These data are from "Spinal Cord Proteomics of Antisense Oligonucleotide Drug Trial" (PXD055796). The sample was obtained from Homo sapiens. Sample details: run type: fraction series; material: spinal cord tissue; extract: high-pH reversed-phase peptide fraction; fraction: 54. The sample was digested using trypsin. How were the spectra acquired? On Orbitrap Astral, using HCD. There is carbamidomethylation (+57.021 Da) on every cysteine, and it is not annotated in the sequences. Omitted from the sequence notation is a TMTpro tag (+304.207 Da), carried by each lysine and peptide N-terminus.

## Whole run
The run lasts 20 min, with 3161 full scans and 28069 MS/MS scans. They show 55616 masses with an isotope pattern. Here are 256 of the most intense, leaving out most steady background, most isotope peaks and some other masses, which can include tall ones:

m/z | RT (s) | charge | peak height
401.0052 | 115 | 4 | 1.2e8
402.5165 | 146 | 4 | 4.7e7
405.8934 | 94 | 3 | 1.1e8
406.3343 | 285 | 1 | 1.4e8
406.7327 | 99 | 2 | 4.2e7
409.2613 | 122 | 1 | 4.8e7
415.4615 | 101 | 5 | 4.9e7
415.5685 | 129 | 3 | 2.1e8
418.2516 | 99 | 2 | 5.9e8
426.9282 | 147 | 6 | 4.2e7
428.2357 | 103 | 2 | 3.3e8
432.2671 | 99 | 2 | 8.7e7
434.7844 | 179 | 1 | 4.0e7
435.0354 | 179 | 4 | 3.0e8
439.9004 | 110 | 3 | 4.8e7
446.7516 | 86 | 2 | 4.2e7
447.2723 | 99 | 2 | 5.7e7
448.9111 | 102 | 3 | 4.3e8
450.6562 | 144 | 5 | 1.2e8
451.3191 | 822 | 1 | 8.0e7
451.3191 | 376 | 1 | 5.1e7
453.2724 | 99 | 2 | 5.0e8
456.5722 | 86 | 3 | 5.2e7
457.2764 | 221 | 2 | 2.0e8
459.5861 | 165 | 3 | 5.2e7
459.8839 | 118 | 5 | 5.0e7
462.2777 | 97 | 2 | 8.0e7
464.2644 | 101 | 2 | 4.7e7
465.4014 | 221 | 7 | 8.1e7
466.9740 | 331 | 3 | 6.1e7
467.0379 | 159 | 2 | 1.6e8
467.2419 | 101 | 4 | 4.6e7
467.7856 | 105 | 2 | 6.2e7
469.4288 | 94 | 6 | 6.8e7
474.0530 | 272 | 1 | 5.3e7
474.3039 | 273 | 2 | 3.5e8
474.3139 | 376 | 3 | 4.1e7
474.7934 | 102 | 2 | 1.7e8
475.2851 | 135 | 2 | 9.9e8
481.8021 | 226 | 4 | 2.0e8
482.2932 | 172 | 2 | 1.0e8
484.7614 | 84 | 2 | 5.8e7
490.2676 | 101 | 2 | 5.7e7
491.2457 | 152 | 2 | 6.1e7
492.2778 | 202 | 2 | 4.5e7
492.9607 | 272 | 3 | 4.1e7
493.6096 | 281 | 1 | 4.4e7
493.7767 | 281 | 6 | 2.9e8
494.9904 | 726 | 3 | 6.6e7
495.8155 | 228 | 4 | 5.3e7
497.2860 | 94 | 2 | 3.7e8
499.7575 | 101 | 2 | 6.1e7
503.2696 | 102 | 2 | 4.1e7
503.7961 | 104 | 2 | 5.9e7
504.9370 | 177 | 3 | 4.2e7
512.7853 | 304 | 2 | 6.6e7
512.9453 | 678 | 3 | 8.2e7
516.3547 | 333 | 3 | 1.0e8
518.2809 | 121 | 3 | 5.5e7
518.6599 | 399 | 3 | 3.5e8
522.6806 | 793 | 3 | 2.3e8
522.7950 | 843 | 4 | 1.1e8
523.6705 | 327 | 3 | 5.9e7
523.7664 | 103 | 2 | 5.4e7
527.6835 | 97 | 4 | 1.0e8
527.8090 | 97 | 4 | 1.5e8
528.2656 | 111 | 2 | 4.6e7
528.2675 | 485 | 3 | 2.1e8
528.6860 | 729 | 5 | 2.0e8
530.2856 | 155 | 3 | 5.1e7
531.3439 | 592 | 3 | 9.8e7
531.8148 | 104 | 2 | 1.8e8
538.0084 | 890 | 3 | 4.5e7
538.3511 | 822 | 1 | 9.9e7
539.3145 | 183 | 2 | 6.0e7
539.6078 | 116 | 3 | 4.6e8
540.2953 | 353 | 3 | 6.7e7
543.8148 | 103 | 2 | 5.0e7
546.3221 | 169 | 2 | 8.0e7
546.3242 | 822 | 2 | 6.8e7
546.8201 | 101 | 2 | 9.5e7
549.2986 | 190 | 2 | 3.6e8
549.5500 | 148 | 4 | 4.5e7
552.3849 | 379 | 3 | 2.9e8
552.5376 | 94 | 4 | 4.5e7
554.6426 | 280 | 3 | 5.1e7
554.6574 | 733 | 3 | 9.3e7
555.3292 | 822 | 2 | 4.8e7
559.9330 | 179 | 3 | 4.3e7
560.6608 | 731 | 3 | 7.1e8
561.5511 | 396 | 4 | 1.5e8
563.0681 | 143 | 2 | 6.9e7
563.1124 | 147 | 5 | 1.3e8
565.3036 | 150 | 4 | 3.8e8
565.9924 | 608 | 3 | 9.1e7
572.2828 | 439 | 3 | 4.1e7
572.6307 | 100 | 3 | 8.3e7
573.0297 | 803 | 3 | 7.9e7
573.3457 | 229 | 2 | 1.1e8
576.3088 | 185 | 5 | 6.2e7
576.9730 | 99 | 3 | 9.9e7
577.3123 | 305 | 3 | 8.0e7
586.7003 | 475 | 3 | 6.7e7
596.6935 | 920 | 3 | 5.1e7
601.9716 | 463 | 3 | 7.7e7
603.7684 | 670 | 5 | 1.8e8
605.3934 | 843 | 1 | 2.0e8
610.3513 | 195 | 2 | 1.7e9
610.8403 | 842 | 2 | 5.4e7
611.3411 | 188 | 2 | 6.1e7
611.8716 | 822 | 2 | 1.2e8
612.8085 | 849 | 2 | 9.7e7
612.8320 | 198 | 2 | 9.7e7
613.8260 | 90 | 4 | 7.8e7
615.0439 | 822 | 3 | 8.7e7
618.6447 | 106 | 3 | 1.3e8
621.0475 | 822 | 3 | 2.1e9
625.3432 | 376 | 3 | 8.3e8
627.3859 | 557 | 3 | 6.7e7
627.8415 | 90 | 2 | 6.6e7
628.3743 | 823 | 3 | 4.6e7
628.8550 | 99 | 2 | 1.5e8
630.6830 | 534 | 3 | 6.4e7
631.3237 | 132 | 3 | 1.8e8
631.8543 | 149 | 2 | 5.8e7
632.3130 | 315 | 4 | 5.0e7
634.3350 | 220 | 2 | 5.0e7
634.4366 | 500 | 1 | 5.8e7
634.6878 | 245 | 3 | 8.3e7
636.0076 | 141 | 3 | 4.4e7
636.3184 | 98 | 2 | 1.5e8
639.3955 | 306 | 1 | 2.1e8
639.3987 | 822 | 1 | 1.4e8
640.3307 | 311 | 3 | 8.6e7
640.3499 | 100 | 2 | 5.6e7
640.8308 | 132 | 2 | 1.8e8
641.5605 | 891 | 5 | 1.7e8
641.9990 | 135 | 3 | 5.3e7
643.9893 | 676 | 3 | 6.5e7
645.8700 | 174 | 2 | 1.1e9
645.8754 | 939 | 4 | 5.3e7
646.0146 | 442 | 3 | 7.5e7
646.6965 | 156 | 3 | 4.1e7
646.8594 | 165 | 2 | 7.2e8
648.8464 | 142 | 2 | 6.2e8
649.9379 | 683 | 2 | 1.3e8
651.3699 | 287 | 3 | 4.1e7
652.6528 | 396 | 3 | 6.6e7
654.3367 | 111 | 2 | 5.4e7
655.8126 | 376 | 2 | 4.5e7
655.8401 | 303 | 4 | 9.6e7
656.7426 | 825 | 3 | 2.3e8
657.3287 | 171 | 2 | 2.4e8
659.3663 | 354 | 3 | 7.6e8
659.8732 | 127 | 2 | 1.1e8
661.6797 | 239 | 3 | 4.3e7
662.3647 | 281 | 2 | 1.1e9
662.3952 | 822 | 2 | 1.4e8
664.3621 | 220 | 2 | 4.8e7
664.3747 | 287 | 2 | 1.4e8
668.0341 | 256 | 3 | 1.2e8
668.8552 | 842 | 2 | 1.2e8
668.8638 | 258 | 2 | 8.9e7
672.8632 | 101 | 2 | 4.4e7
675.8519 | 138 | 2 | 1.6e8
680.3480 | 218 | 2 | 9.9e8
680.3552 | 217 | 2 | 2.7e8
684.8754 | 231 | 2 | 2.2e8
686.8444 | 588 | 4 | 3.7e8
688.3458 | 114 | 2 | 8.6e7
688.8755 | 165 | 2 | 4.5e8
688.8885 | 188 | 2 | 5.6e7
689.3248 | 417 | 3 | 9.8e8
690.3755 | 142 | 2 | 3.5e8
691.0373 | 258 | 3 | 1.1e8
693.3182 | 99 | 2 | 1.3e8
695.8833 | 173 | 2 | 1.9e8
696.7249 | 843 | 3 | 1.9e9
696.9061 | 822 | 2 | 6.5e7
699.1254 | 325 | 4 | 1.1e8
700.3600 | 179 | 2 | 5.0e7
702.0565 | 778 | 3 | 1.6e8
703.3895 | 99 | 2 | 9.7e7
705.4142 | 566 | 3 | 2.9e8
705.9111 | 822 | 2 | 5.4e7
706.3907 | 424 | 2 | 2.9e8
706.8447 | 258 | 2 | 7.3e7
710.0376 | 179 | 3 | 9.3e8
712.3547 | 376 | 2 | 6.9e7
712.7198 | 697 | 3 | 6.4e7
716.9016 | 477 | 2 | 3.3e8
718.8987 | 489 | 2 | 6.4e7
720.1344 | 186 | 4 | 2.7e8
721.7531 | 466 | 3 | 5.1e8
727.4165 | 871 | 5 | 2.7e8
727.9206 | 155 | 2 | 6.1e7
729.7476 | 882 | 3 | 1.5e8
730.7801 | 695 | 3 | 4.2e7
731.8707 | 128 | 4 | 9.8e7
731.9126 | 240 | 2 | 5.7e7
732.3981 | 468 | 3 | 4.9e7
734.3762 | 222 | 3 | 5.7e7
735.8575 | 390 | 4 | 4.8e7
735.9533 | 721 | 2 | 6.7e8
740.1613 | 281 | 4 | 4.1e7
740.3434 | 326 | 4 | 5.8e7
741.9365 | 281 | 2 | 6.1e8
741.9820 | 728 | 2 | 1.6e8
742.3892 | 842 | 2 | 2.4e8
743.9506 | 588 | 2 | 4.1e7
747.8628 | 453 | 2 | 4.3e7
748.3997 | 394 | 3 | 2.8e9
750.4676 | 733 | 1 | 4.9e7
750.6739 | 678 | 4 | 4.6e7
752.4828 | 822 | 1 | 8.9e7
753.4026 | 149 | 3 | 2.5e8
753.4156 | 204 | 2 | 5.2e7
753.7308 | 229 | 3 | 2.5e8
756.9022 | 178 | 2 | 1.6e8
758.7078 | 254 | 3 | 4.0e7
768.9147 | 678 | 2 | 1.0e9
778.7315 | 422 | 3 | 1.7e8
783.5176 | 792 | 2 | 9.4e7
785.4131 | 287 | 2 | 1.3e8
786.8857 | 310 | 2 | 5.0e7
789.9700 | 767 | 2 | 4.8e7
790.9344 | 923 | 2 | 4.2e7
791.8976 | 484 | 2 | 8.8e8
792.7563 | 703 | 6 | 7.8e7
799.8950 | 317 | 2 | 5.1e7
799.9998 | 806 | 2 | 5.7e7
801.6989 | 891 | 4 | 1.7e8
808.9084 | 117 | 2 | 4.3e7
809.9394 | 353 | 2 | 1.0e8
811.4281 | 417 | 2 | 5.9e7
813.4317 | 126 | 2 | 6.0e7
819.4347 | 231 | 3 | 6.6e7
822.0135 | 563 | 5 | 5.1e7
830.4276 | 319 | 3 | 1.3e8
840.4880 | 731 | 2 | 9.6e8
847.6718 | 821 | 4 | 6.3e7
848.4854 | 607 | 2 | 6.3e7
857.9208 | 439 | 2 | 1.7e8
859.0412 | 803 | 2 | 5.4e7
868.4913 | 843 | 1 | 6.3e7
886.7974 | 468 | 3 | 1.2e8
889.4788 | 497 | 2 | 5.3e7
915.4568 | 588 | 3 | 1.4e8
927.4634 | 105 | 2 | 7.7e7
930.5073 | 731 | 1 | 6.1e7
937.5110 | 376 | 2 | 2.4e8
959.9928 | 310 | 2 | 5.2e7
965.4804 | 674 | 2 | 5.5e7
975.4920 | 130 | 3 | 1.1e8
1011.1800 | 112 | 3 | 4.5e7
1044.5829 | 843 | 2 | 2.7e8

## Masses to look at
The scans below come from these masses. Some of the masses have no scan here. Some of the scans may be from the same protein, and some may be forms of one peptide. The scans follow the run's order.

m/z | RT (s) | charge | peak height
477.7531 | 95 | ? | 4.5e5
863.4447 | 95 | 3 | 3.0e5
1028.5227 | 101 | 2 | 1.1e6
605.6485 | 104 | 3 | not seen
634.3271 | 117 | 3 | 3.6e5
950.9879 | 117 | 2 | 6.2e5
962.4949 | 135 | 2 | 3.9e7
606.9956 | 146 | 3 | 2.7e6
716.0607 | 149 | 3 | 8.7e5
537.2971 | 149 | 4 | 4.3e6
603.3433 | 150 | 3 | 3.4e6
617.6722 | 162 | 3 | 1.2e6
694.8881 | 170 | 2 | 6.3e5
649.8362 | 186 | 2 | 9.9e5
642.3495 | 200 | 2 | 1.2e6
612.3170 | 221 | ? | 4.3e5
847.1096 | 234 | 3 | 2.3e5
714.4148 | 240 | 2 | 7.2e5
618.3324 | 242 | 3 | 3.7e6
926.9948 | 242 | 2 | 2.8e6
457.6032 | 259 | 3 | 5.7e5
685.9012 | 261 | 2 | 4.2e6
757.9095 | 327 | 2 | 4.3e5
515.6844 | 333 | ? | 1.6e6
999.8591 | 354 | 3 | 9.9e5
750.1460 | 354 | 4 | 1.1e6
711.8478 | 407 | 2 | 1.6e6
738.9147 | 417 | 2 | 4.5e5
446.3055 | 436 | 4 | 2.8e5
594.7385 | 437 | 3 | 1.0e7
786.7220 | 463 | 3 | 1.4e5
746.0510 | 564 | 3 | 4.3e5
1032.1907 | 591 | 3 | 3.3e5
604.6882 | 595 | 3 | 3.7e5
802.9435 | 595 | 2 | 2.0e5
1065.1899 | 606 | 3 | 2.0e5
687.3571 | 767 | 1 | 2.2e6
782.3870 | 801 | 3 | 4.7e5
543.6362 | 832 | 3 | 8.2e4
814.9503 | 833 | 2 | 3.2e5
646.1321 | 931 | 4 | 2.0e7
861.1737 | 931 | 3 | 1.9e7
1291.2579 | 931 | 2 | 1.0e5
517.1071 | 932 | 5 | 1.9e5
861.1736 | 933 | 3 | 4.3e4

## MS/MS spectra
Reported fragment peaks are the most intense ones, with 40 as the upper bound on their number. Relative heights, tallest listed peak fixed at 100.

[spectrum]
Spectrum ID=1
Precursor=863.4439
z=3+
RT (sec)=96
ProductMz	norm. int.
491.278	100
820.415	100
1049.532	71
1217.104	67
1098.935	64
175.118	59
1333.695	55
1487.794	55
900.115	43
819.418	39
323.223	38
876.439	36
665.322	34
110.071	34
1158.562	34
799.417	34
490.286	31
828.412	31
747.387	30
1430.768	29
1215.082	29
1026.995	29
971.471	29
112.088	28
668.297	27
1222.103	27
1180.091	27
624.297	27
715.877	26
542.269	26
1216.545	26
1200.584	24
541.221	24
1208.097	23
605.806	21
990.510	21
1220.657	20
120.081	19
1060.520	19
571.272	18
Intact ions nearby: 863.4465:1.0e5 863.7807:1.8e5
Putative peptide: GEP(ox)GSAGPQGPP(ox)GPSGEEGKR [0.35]
Peak assignments:
mz,ion
112.088,Imm-R-NH3
175.118,y1
490.286,y6 2+
491.278,b2
715.877,y11 2+
799.417,y13-H2O 2+
819.418,b6
876.439,b7
1049.532,y19 2+
1158.562,b10
1220.657,y9
1333.695,y10
1430.768,y11
1487.794,y12

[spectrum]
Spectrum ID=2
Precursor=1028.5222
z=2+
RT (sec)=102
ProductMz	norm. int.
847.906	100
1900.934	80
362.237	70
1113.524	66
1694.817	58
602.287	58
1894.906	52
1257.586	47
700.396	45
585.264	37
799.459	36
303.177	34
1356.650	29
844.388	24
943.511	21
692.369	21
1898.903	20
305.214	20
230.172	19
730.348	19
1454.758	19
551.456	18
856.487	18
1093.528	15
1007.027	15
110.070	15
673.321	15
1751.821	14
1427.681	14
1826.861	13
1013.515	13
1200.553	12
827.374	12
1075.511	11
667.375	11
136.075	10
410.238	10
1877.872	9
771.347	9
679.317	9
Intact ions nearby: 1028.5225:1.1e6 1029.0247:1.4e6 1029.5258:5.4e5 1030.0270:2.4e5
Putative peptide: GPP(ox)GAVGSP(ox)GVNGAP(ox)GEAGR [0.70]
Peak assignments:
mz,ion
303.177,y3
305.214,whole tag
362.237,b1
585.264,y6-NH3
602.287,y6
673.321,y7
700.396,b5
730.348,y8
799.459,b6
827.374,y9-NH3
844.388,y9
847.906,y19 2+
856.487,b7
943.511,b8
1113.524,y12
1200.553,y13
1257.586,y14
1356.650,y15
1427.681,y16
1454.758,b14
1694.817,y19

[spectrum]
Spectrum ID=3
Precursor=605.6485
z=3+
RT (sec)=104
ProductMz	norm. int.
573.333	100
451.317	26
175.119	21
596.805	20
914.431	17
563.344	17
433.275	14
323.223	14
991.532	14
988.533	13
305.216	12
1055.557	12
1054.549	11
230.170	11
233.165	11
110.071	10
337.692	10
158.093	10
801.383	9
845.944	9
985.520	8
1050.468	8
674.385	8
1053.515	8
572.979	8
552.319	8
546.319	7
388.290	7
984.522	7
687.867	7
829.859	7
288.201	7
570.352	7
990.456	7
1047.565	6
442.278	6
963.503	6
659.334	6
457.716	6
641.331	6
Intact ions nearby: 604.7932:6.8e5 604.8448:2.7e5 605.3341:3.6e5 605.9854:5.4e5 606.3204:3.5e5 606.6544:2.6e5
Putative peptide: GAP(ox)GAVGAP(ox)GPAGATGDR [0.40]
Peak assignments:
mz,ion
158.093,y1-NH3
175.119,y1
305.216,whole tag
433.275,b2
457.716,y10 2+
546.319,b3
801.383,y9
914.431,y10

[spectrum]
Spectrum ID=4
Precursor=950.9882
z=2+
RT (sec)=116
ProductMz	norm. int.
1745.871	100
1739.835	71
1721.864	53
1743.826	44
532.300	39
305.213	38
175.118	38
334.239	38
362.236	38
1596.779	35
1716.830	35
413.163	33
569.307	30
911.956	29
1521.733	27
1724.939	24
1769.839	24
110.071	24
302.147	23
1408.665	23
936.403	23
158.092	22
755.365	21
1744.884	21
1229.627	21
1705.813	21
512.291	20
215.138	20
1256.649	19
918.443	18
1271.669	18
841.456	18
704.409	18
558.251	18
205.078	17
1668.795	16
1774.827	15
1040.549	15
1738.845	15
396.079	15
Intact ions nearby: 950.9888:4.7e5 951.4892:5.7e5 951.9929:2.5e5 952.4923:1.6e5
Putative peptide: GP(ox)P(ox)GESGAAGPTGPIGSR [0.35]
Peak assignments:
mz,ion
158.092,y1-NH3
175.118,y1
302.147,y3-NH3
305.213,whole tag
334.239,a1
362.236,b1
512.291,y5-NH3
569.307,y6-NH3
841.456,y9
918.443,b7
1040.549,y12
1408.665,y16-H2O
1521.733,y17-H2O

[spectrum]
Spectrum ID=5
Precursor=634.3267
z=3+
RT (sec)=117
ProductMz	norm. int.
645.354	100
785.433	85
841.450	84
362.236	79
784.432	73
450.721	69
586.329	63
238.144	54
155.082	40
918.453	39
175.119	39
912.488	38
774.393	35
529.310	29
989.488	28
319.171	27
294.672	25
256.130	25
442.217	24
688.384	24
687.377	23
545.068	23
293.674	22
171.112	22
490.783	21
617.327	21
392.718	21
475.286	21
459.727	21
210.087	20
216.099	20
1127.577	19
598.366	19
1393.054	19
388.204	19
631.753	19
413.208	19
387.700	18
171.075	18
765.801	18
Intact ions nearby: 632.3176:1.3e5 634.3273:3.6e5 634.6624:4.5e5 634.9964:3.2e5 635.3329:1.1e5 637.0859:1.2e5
Putative peptide: GP(ox)P(ox)GESGAAGPTGPIGSR [0.75]
Peak assignments:
mz,ion
155.082,GP internal
171.075,P(ox)G internal
171.112,IG internal
175.119,y1
216.099,SGA internal
256.130,GPT internal
319.171,y3
362.236,b1
392.718,y8 2+
475.286,b2
529.310,y5
586.329,y6
645.354,b4
687.377,y7
774.393,b5
784.432,y8
841.450,y9
912.488,y10
918.453,b7
989.488,b8
1127.577,y13

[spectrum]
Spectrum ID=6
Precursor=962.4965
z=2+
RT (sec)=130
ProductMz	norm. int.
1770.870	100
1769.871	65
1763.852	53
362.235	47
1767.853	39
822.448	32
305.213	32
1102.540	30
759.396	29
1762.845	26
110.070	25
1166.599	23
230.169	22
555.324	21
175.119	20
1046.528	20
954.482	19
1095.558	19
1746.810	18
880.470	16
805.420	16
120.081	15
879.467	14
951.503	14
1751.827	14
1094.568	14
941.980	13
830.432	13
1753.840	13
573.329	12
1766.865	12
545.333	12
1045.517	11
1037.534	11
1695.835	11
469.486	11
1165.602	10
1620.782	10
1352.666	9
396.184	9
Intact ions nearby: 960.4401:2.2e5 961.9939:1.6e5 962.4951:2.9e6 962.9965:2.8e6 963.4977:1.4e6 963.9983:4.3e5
Putative peptide: GPNGEAGSAGPP(ox)GPP(ox)GLR [0.65]
Peak assignments:
mz,ion
175.119,y1
305.213,whole tag
362.235,b1
545.333,a3
555.324,y5
573.329,b3
759.396,b5
805.420,y8-NH3
822.448,y8
830.432,b6
879.467,y9
1037.534,y11
1045.517,b9
1094.568,y12
1102.540,b10
1165.602,y13

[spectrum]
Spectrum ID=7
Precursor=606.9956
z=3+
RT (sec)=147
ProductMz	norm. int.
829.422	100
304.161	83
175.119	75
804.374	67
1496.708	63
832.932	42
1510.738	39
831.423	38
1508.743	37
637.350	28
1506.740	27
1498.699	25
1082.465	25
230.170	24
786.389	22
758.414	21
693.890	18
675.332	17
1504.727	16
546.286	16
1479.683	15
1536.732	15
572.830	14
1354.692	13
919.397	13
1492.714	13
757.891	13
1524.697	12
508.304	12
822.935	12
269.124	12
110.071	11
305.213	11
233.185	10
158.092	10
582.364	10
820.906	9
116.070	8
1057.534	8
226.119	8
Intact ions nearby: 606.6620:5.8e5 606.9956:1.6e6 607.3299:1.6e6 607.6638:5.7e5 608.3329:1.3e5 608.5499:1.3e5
Putative peptide: KYDEELEER [0.99]
Peak assignments:
mz,ion
158.092,y1-NH3
175.119,y1
304.161,y2
305.213,whole tag
508.304,b3 2+
546.286,y4
572.830,b4 2+
637.350,b5 2+
675.332,y5
693.890,b6 2+
758.414,b7 2+
804.374,y6
822.935,b8 2+
919.397,y7
1082.465,y8

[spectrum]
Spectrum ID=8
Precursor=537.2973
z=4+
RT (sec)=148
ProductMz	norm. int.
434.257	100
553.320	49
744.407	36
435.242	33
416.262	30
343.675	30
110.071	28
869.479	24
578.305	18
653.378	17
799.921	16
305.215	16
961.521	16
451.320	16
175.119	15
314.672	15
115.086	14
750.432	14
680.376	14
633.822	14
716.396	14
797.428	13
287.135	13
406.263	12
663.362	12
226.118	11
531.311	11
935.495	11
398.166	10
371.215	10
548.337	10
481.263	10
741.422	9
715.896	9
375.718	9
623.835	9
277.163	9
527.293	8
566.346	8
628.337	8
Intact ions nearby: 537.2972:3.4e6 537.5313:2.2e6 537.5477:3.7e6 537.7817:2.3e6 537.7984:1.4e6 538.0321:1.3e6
Putative peptide: EPQGALERPPVDHGLAR [0.99]
Peak assignments:
mz,ion
110.071,Imm-H
175.119,y1
226.118,PQ internal
277.163,y5 2+
305.215,whole tag
406.263,a1
416.262,y4
434.257,b1
481.263,y9 2+
531.311,b2
553.320,y5
623.835,y11 2+
680.376,y12 2+
715.896,y13 2+
716.396,b4
744.407,y14 2+
797.428,b12 2+
799.921,y15-NH3 2+
961.521,y9

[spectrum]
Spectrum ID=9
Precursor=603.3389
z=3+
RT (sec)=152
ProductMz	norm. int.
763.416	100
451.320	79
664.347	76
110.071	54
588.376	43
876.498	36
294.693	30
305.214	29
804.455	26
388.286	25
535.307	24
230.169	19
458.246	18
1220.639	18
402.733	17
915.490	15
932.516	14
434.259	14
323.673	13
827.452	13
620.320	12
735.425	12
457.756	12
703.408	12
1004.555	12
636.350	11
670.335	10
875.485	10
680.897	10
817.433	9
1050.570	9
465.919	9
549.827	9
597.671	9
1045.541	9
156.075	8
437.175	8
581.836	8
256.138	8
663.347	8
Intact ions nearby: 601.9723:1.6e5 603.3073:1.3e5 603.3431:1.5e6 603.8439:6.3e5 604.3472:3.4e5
Putative peptide: ETEVLQTDHK [0.99]
Peak assignments:
mz,ion
110.071,Imm-H
294.693,y2 2+
305.214,whole tag
402.733,y4 2+
434.259,b1
451.320,y1
457.756,y5-H2O 2+
458.246,y5-NH3 2+
535.307,b2
588.376,y2
597.671,parent-NH3 3+
636.350,a3
664.347,b3
670.335,b9-H2O 2+
703.408,y3
735.425,a4
763.416,b4
804.455,y4
876.498,b5
915.490,y5-NH3
932.516,y5
1004.555,b6
1220.639,b8

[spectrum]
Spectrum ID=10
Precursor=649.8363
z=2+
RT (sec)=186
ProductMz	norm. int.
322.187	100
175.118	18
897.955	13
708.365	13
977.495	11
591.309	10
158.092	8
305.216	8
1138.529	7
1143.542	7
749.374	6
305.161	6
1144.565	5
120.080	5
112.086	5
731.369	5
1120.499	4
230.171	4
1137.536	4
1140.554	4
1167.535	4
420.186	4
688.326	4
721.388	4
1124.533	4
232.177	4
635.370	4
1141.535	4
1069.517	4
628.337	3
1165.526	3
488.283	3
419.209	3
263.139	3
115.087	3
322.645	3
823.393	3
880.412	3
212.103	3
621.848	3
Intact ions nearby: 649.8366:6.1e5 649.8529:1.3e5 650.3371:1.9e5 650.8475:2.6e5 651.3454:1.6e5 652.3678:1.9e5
Putative peptide: NGDGTIDFR [0.99]
Peak assignments:
mz,ion
112.086,Imm-R-NH3
120.080,Imm-F
158.092,y1-NH3
175.118,y1
305.161,y2-NH3
305.216,whole tag
322.187,y2
420.186,y3-NH3
591.309,b3
708.365,y6
731.369,b5-H2O
749.374,b5
823.393,y7
880.412,y8

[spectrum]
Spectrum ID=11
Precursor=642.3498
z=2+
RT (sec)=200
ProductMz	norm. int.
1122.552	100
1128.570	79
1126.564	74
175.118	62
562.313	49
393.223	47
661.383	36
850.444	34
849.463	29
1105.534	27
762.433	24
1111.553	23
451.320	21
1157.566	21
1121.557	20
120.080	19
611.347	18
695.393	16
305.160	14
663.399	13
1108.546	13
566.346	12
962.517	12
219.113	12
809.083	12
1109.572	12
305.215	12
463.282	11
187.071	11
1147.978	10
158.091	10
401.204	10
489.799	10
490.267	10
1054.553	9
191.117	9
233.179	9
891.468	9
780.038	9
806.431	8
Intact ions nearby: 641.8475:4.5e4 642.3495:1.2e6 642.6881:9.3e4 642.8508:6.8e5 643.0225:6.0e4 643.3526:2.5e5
Putative peptide: EQVTEAFR [0.99]
Peak assignments:
mz,ion
120.080,Imm-F
158.091,y1-NH3
175.118,y1
305.160,y2-NH3
305.215,whole tag
393.223,y3
401.204,VTEA internal
562.313,b2
661.383,b3
762.433,b4
850.444,y7
891.468,b5
962.517,b6
1109.572,b7

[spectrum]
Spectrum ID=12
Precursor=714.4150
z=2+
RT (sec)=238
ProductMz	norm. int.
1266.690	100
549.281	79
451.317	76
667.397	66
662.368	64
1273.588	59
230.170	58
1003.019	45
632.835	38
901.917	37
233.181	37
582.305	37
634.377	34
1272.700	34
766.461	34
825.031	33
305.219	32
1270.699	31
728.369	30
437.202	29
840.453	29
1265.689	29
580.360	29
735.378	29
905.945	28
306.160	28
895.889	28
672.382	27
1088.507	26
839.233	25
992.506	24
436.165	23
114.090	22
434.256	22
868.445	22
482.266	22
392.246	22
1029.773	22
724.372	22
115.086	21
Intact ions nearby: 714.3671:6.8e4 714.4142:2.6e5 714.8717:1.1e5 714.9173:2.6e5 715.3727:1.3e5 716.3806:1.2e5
Putative peptide: EDLVSEK [0.99]
Peak assignments:
mz,ion
434.256,b1
451.317,y1
549.281,b2
580.360,y2
634.377,a3
662.368,b3
667.397,y3
766.461,y4

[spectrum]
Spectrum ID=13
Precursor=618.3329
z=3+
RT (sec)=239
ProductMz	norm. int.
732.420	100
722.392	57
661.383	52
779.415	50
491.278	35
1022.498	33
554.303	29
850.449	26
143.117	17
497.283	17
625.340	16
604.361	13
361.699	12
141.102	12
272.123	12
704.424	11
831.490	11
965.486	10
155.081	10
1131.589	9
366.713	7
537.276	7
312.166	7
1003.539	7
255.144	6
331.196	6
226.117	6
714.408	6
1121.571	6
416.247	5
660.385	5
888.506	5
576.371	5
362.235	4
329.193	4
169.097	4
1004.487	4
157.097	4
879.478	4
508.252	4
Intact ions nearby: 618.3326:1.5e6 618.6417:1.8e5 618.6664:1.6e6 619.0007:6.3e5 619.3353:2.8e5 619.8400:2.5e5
Putative peptide: GEIGAVGN(deam)AGPAGPAGPR [0.99]
Peak assignments:
mz,ion
141.102,PA-CO internal
155.081,GP internal
157.097,VG internal
169.097,PA internal
226.117,AGP internal
255.144,y2-NH3
272.123,VGN(deam) internal
312.166,y3-NH3
329.193,y3
361.699,y8 2+
362.235,b1
491.278,b2
497.283,y5
537.276,y6-NH3
554.303,y6
576.371,a3
604.361,b3
625.340,y7
661.383,b4
704.424,a5
714.408,b5-H2O
722.392,y8
732.420,b5
779.415,y9
831.490,b6
850.449,y10
888.506,b7
965.486,y11
1003.539,b8
1022.498,y12
1121.571,y13
1131.589,b10

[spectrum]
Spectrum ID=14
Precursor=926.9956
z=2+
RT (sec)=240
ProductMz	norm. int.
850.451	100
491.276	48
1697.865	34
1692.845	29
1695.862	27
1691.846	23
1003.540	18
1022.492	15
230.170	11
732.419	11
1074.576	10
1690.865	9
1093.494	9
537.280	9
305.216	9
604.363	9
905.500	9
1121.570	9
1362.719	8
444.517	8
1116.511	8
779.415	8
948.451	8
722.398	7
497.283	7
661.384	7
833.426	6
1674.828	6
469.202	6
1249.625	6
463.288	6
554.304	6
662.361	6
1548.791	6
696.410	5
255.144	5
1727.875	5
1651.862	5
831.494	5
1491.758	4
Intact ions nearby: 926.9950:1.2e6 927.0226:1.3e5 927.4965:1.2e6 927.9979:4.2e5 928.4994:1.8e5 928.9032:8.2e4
Same neutral mass as scan 13, at another charge and at about the same time. Recurring here: that scan's b8, y5, y6, y8, y9, y10, y12 and y13.
Putative peptide: GEIGAVGN(deam)AGPAGPAGPR [0.99]
Peak assignments:
mz,ion
255.144,y2-NH3
305.216,whole tag
463.288,a2
491.276,b2
497.283,y5
537.280,y6-NH3
554.304,y6
604.363,b3
661.384,b4
722.398,y8
732.419,b5
779.415,y9
831.494,b6
833.426,y10-NH3
850.451,y10
948.451,y11-NH3
1003.540,b8
1022.492,y12
1074.576,b9
1121.570,y13
1249.625,y15
1362.719,y16
1491.758,y17

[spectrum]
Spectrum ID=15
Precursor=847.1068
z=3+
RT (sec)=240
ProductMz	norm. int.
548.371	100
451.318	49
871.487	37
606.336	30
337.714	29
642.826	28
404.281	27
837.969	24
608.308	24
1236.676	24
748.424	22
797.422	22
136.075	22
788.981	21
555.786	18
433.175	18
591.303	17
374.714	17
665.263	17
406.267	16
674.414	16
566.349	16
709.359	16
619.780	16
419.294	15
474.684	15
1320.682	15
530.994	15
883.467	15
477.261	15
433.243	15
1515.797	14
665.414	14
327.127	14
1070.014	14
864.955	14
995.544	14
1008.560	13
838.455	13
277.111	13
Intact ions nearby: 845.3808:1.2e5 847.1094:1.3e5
Putative peptide: VDSPPAAADSNTTAASNVDK [0.90]
Peak assignments:
mz,ion
404.281,b1
451.318,y1
566.349,y2
606.336,b3
665.414,y3
871.487,b6
995.544,b8-H2O
1008.560,y7

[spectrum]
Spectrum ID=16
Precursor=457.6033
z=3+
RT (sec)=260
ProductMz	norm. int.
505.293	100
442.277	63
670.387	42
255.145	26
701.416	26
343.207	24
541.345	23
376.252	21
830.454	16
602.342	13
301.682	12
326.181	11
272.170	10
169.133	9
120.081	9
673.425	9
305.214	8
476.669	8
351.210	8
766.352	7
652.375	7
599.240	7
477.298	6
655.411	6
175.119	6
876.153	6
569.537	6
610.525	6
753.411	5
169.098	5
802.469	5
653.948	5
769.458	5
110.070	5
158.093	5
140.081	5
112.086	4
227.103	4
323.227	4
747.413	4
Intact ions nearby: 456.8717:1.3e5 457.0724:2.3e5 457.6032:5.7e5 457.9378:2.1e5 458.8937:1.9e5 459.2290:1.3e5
Putative peptide: AEPVEVVAPR [0.99]
Peak assignments:
mz,ion
112.086,Imm-R-NH3
158.093,y1-NH3
169.098,AP internal
175.119,y1
227.103,EP internal
255.145,y2-NH3
272.170,y2
305.214,whole tag
326.181,y3-NH3
343.207,y3
376.252,b1
442.277,y4
477.298,a2
505.293,b2
541.345,y5
602.342,b3
652.375,y6-H2O
670.387,y6
701.416,b4
769.458,y7
830.454,b5

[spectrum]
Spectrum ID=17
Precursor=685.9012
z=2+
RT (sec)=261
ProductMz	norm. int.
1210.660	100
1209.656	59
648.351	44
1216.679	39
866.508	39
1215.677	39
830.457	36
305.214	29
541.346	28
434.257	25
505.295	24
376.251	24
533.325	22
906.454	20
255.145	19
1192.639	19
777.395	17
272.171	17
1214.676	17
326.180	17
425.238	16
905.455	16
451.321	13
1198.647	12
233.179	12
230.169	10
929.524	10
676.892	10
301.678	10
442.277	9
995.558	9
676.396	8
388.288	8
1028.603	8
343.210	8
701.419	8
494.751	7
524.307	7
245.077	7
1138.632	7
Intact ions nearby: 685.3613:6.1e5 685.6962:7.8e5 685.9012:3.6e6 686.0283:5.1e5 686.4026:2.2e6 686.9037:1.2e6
Same neutral mass as scan 16, in a different charge state and at about the same time. Recurring here: scan 16's b1, b2, b4, b5, y2, y3, y4 and y5.
Putative peptide: AEPVEVVAPR [0.99]
Peak assignments:
mz,ion
255.145,y2-NH3
272.171,y2
305.214,whole tag
326.180,y3-NH3
343.210,y3
376.251,b1
425.238,PVEV internal
442.277,y4
505.295,b2
524.307,PVEVV internal
541.346,y5
676.892,parent-H2O 2+
701.419,b4
830.457,b5
866.508,y8
929.524,b6
995.558,y9
1028.603,b7

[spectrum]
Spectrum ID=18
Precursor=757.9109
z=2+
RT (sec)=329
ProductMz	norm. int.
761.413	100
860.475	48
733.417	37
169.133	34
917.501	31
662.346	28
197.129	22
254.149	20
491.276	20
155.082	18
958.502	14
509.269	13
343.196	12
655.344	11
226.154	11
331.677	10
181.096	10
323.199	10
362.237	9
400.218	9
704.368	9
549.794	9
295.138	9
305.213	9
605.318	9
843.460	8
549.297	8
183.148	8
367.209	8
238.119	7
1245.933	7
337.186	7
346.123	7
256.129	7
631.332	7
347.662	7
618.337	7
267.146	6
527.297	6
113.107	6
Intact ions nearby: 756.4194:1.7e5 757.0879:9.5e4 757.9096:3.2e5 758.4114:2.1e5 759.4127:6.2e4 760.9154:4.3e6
Putative peptide: GENGVVGPTGPVGA [0.99]
Peak assignments:
mz,ion
155.082,GP internal
169.133,PV-CO internal
197.129,PV internal
238.119,GPT-H2O internal
254.149,VGP internal
256.129,GPT internal
305.213,whole tag
343.196,y4
362.237,b1
400.218,y5
491.276,b2
509.269,PTGPVG internal
605.318,b3
655.344,y8
662.346,b4
733.417,a5
761.413,b5
843.460,b6-NH3
860.475,b6
917.501,b7

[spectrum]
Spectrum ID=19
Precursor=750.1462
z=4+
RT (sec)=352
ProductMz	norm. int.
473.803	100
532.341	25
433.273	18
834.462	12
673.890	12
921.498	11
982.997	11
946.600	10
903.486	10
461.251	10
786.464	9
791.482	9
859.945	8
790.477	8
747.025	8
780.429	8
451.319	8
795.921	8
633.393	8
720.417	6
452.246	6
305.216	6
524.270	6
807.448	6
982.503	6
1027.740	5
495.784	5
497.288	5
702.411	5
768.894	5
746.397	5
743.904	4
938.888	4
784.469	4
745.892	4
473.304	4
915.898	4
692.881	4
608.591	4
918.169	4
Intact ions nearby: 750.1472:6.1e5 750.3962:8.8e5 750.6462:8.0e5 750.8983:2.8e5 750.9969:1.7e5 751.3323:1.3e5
Putative peptide: QVTSNSLSGTQEDGLDDPRLEK [0.99]
Peak assignments:
mz,ion
305.216,whole tag
433.273,b1
451.319,y1
473.803,y5 2+
532.341,b2
633.393,b3
673.890,y9 2+
702.411,b4-H2O
720.417,b4
745.892,parent-NH3 4+
795.921,y11 2+
834.462,b5
859.945,y12 2+
903.486,b6-H2O
921.498,b6
946.600,y5
982.503,y15 2+
982.997,y15 2+ 13C

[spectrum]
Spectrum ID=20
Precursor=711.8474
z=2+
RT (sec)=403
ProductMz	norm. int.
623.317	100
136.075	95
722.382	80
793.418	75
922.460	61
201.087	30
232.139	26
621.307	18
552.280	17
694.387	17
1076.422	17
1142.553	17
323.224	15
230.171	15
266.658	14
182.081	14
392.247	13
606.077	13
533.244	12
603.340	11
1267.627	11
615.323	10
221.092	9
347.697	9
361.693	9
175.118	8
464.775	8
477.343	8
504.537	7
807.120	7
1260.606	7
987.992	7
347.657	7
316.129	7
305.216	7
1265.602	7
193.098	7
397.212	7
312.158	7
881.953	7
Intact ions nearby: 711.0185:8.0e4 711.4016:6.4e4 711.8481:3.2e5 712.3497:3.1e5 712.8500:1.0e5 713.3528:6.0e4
Putative peptide: SCAVAEYGVY [0.99]
Peak assignments:
mz,ion
136.075,Imm-Y
182.081,y1
193.098,YG-CO internal
201.087,AE internal
221.092,YG internal
305.216,whole tag
392.247,b1
552.280,b2
623.317,b3
694.387,a4
722.382,b4
793.418,b5
922.460,b6
1142.553,b8

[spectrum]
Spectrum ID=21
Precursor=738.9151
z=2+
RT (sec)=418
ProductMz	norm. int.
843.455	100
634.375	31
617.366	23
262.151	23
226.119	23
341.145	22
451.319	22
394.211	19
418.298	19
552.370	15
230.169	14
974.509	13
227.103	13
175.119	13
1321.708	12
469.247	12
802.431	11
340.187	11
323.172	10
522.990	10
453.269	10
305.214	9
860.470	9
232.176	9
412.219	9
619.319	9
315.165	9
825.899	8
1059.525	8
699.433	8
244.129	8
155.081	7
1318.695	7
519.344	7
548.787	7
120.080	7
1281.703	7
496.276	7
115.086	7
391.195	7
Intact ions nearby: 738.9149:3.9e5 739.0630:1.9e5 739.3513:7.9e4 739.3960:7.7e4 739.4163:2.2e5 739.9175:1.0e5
Putative peptide: ITDPEILESR [0.99]
Peak assignments:
mz,ion
175.119,y1
227.103,PE internal
262.151,y2
305.214,whole tag
340.187,PEI internal
391.195,y3
418.298,b1
453.269,PEIL internal
519.344,b2
617.366,y5
634.375,b3
843.455,y7
860.470,b5
1059.525,y9

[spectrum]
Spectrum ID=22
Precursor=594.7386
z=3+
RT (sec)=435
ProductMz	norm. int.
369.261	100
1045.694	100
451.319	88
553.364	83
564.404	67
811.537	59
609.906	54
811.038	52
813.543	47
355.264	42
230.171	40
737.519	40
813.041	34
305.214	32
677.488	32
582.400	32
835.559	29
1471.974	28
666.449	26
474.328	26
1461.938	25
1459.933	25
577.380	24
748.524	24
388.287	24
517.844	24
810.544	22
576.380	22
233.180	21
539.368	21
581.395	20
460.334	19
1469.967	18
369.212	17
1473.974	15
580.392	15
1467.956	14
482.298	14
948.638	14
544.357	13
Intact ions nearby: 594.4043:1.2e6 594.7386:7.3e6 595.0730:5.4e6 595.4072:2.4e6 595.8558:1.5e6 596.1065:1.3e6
Putative peptide: KPLSAIIK [0.99]
Peak assignments:
mz,ion
305.214,whole tag
369.212,PLSA internal
369.261,b1 2+
451.319,y1
474.328,b3 2+
482.298,PLSAI internal
517.844,b4 2+
544.357,b5-H2O 2+
553.364,b5 2+
564.404,y2
609.906,b6 2+
666.449,b7 2+
677.488,y3
737.519,b1
748.524,y4
835.559,y5
948.638,y6
1045.694,y7

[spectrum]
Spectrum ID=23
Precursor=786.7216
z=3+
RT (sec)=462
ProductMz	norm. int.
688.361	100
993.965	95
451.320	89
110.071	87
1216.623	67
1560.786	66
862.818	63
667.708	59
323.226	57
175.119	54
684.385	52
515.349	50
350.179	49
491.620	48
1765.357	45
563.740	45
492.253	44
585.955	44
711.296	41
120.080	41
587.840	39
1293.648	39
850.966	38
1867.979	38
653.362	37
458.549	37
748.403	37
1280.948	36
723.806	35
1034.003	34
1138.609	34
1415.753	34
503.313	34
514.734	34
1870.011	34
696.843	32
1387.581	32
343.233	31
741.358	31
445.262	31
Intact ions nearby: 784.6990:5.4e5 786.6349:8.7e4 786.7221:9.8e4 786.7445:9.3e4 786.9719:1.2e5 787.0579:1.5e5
Putative peptide: GLPLEVSSEDHMDDGSPIR [0.60]
Peak assignments:
mz,ion
110.071,Imm-H
175.119,y1
741.358,y7-H2O

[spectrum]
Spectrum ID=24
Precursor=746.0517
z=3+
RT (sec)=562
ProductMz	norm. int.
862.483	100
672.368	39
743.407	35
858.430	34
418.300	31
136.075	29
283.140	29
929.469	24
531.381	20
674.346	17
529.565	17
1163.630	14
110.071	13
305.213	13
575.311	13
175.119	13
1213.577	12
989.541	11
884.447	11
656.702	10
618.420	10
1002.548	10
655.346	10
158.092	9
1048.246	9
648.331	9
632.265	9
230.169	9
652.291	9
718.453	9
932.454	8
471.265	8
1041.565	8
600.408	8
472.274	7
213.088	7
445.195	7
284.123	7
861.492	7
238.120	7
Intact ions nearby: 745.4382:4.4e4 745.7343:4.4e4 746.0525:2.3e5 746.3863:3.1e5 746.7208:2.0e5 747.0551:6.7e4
Putative peptide: LLSEDPANYADAPTEGIR [0.99]
Peak assignments:
mz,ion
136.075,Imm-Y
158.092,y1-NH3
175.119,y1
213.088,DP internal
283.140,PAN internal
284.123,DPA internal
305.213,whole tag
418.300,b1
445.195,LSED internal
531.381,b2
575.311,y5
600.408,b3-H2O
618.420,b3
632.265,PANYAD internal
655.346,y6-NH3
672.368,y6
743.407,y7
858.430,y8
862.483,b5
929.469,y9

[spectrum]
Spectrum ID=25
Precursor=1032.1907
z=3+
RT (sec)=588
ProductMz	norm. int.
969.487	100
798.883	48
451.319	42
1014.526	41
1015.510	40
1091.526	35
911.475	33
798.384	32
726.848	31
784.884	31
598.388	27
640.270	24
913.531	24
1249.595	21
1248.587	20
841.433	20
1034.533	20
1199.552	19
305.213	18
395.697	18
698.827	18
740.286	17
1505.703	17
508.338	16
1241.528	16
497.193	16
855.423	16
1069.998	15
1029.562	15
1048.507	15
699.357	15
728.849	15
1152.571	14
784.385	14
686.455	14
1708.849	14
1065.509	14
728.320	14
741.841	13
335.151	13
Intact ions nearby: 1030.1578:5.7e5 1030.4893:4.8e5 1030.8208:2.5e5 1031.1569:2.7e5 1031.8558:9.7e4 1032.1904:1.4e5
Putative peptide: SSRPSMDSEGGSLLLDEDSEVFK as its M+1 isotope [0.90]
Peak assignments:
mz,ion
305.213,whole tag
451.319,y1
598.388,y2
741.841,b12 2+
798.384,b13 2+
798.883,b13 2+ 13C
911.475,b15 2+
913.531,y5
1048.507,b7-NH3
1152.571,b8
1248.587,b21 2+
1708.849,b14

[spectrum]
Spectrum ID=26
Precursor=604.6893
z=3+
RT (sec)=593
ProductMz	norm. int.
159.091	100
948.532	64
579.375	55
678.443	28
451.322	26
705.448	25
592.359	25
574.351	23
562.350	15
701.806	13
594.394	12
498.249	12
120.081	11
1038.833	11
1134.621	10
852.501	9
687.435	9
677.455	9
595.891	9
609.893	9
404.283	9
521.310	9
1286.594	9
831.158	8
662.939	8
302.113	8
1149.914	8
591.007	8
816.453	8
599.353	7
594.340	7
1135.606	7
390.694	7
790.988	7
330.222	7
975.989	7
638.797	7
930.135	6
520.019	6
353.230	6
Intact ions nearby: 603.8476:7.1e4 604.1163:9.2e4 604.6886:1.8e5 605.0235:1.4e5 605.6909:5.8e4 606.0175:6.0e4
Putative peptide: VTSIQDWVQK [0.99]
Peak assignments:
mz,ion
159.091,Imm-W
302.113,DW internal
404.283,b1
451.322,y1
562.350,y2-NH3
574.351,b3-H2O
579.375,y2
592.359,b3
677.455,a4
678.443,y3
687.435,b4-H2O
705.448,b4
948.532,b6
1134.621,b7

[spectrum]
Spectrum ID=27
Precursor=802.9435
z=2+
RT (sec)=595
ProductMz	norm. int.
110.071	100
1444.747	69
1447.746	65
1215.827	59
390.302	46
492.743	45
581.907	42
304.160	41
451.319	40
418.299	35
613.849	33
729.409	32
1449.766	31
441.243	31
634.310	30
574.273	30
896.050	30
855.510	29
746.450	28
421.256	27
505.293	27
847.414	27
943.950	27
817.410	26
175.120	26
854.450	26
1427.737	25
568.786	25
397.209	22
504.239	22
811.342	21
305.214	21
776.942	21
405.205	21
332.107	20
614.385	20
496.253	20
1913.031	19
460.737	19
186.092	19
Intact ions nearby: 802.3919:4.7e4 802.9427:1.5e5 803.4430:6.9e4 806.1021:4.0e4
Putative peptide: LLQEALEAEER [0.99]
Peak assignments:
mz,ion
175.120,y1
304.160,y2
305.214,whole tag
390.302,a1
418.299,b1
504.239,y4
817.410,y7

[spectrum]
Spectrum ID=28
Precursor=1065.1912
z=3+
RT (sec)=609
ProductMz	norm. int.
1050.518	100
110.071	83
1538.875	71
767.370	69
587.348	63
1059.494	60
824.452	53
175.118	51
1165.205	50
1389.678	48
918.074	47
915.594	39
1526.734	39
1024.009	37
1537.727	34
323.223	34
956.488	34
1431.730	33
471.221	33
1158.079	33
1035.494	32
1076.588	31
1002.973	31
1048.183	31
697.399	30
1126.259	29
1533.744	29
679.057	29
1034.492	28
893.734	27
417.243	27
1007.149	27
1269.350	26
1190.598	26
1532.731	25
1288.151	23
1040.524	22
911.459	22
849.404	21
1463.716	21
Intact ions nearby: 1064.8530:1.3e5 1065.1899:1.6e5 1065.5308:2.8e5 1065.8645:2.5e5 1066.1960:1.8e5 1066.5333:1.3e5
Putative peptide: DYIQESENIASLHNQITACDAVLER [0.90]
Peak assignments:
mz,ion
110.071,Imm-H
175.118,y1
417.243,y3
587.348,y5
824.452,b4
1024.009,b15 2+
1034.492,y9
1035.494,y9 13C
1040.524,b6
1158.079,b18-NH3 2+
1389.678,y12
1526.734,y13
1537.727,b11-NH3

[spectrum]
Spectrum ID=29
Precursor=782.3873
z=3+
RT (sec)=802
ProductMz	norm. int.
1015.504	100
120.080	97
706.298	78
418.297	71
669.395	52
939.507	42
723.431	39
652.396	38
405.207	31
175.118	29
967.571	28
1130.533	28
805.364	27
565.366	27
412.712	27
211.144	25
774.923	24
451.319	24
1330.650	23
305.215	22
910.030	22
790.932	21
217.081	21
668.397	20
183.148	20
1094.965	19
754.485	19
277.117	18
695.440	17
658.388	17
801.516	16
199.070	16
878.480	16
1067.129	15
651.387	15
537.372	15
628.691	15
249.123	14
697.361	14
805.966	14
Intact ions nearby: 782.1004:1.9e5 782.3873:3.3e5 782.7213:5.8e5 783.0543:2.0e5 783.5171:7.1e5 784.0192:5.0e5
Putative peptide: LFSASEFEDPLVGEDTER [0.99]
Peak assignments:
mz,ion
120.080,Imm-F
175.118,y1
183.148,PL-CO internal
199.070,SE-H2O internal
211.144,PL internal
217.081,SE internal
249.123,EF-CO internal
277.117,EF internal
305.215,whole tag
405.207,y3
418.297,b1
537.372,a2
565.366,b2
652.396,b3
695.440,a4
706.298,y6
723.431,b4
805.364,y7
939.507,b6
1015.504,y9
1130.533,y10
1330.650,b9

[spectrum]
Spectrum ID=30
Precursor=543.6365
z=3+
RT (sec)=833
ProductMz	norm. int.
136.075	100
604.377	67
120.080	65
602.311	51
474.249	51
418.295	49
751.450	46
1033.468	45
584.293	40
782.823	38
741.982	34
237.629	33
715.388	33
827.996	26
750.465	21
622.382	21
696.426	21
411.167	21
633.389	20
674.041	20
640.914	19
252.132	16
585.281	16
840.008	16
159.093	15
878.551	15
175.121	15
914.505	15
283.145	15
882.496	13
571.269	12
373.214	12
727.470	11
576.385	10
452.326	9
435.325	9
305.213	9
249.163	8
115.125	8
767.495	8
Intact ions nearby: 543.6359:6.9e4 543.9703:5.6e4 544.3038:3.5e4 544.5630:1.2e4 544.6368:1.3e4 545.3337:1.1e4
Putative peptide: LWFYIQPAMR [0.99]
Peak assignments:
mz,ion
120.080,Imm-F
136.075,Imm-Y
159.093,Imm-W
175.121,y1
237.629,y4 2+
305.213,whole tag
418.295,b1
474.249,y4
576.385,a2
585.281,y5-NH3
602.311,y5
604.377,b2
715.388,y6
751.450,b3
914.505,b4

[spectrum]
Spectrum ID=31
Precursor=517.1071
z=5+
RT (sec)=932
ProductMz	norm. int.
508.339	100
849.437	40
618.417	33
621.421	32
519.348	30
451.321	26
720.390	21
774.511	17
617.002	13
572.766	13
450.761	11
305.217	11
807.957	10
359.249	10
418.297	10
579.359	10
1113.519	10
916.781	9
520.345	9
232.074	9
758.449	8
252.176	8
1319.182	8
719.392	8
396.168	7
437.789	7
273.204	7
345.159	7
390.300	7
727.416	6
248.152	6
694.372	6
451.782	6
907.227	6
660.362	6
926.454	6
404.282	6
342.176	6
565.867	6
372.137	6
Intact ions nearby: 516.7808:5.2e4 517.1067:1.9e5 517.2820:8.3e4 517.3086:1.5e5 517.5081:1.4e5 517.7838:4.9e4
Putative peptide: ITVVGVGQVGMACAISILGK [0.90]
Peak assignments:
mz,ion
232.074,AC internal
305.217,whole tag
342.176,GVGQ internal
345.159,CAI internal
359.249,y4-NH3 2+
390.300,a1
418.297,b1
451.321,y1
508.339,y2
519.348,b2
618.417,b3
621.421,y3
774.511,b5

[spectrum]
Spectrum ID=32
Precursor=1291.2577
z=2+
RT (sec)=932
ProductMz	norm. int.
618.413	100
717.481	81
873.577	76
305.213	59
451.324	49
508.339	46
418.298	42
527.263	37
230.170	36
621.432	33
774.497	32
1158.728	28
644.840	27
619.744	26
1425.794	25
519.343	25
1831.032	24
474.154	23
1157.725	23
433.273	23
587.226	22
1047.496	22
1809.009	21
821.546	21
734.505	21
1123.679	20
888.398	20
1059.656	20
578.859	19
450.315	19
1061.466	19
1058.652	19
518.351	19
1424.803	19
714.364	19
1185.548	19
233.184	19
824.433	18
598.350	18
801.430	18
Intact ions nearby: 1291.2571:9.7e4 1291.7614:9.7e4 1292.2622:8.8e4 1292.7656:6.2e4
The same neutral mass as scan 31, in a different charge state and at about the same time. Recurring here: scan 31's b1, b2, b3, b5, y1, y2 and y3.
Putative peptide: ITVVGVGQVGMACAISILGK [0.99]
Peak assignments:
mz,ion
305.213,whole tag
418.298,b1
451.324,y1
508.339,y2
519.343,b2
618.413,b3
621.432,y3
717.481,b4
734.505,y4
774.497,b5
821.546,y5
873.577,b6
1058.652,b8
1059.656,b8 13C
1157.725,b9
1158.728,b9 13C
1424.803,y11

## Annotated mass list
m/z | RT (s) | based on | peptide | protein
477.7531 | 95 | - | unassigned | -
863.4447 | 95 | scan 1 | GEP(ox)GSAGPQGPP(ox)GPSGEEGKR (only a guess) | COL1A2, if the peptide is right
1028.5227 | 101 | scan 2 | GPP(ox)GAVGSP(ox)GVNGAP(ox)GEAGR (uncertain) | COL1A2, if the peptide is right
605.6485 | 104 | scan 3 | GAP(ox)GAVGAP(ox)GPAGATGDR (only a guess) | COL1A2, if the peptide is right
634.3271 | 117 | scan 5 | GP(ox)P(ox)GESGAAGPTGPIGSR (uncertain) | COL1A2, if the peptide is right
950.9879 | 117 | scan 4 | GP(ox)P(ox)GESGAAGPTGPIGSR (only a guess) | COL1A2, if the peptide is right
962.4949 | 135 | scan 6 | GPNGEAGSAGPP(ox)GPP(ox)GLR (uncertain) | COL1A2, if the peptide is right
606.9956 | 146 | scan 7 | KYDEELEER | TAGLN
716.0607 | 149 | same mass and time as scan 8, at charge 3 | EPQGALERPPVDHGLAR | DHTKD1
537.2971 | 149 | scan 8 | EPQGALERPPVDHGLAR | DHTKD1
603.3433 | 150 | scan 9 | ETEVLQTDHK | CCDC88A
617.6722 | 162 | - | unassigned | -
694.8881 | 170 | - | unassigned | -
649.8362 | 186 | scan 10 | NGDGTIDFR | HPCAL1 (or a close relative)
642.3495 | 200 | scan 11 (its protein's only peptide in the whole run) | EQVTEAFR | ITPKB (rests on one peptide)
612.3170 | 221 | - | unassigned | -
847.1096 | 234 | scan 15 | VDSPPAAADSNTTAASNVDK | CCDC88A
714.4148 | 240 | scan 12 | EDLVSEK | CCDC88A
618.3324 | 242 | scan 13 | GEIGAVGN(deam)AGPAGPAGPR | COL1A2
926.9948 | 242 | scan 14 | GEIGAVGN(deam)AGPAGPAGPR | COL1A2
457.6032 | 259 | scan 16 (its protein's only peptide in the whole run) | AEPVEVVAPR | PARP1 (rests on one peptide)
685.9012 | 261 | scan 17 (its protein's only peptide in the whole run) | AEPVEVVAPR | PARP1 (rests on one peptide)
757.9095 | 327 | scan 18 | GENGVVGPTGPVGA | COL1A2
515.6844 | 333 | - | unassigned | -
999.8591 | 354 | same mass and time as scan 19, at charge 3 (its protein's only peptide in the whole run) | QVTSNSLSGTQEDGLDDPRLEK | LRPAP1 (rests on one peptide)
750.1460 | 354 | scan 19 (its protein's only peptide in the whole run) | QVTSNSLSGTQEDGLDDPRLEK | LRPAP1 (rests on one peptide)
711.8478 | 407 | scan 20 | SCAVAEYGVY | HP (or a close relative)
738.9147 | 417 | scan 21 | ITDPEILESR | OPLAH
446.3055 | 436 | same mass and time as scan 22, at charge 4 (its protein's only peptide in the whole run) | KPLSAIIK | ELMO1 (rests on one peptide)
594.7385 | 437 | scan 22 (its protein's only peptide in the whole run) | KPLSAIIK | ELMO1 (rests on one peptide)
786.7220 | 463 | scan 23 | GLPLEVSSEDHMDDGSPIR (uncertain) | OPLAH, if the peptide is right
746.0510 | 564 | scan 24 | LLSEDPANYADAPTEGIR | OPLAH
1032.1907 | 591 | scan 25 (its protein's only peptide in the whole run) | SSRPSMDSEGGSLLLDEDSEVFK as its M+1 isotope | PDLIM2 (rests on one peptide)
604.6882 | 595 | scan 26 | VTSIQDWVQK | HP
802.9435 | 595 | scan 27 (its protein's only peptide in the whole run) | LLQEALEAEER | PDLIM2 (rests on one peptide)
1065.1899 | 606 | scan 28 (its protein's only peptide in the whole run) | DYIQESENIASLHNQITACDAVLER | VPS52 (rests on one peptide)
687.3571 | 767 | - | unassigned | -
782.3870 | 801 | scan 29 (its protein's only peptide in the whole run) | LFSASEFEDPLVGEDTER | FDFT1 (rests on one peptide)
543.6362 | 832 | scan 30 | LWFYIQPAMR | TUBGCP2
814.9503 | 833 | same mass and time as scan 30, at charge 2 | LWFYIQPAMR | TUBGCP2
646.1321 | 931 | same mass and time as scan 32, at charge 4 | ITVVGVGQVGMACAISILGK | LDHB
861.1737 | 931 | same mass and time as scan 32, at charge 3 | ITVVGVGQVGMACAISILGK | LDHB
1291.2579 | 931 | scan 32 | ITVVGVGQVGMACAISILGK | LDHB
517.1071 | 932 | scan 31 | ITVVGVGQVGMACAISILGK | LDHB
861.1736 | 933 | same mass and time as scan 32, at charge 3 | ITVVGVGQVGMACAISILGK | LDHB

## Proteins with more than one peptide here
- Scans 9, 12 and 15: 3 peptides of Girdin (CCDC88A, Q3V6T2). These scans cover residues 909-915, 1260-1269 and 1835-1854 of its 1871 residues.
- Scans 13, 14 and 18: 2 peptides of Collagen alpha-2(I) chain (COL1A2, P08123). These scans cover residues 265-282 and 748-761 of its 1366 residues. Scans 1, 2, 3, 4, 5 and 6 may belong here too.
- Scans 20 and 26: 2 peptides of Haptoglobin (HP, P00738). These scans cover residues 380-389 and 392-401 of its 406 residues. 1 of the peptides could also come from a close relative.
- Scans 21 and 24: 2 peptides of 5-oxoprolinase (OPLAH, O14841). These scans cover residues 35-52 and 1145-1154 of its 1288 residues. Scan 23 may belong here too.
- Scans 25 and 27: 2 peptides of PDZ and LIM domain protein 2 (PDLIM2, Q96JY6). These scans cover residues 202-224 and 244-254 of its 352 residues.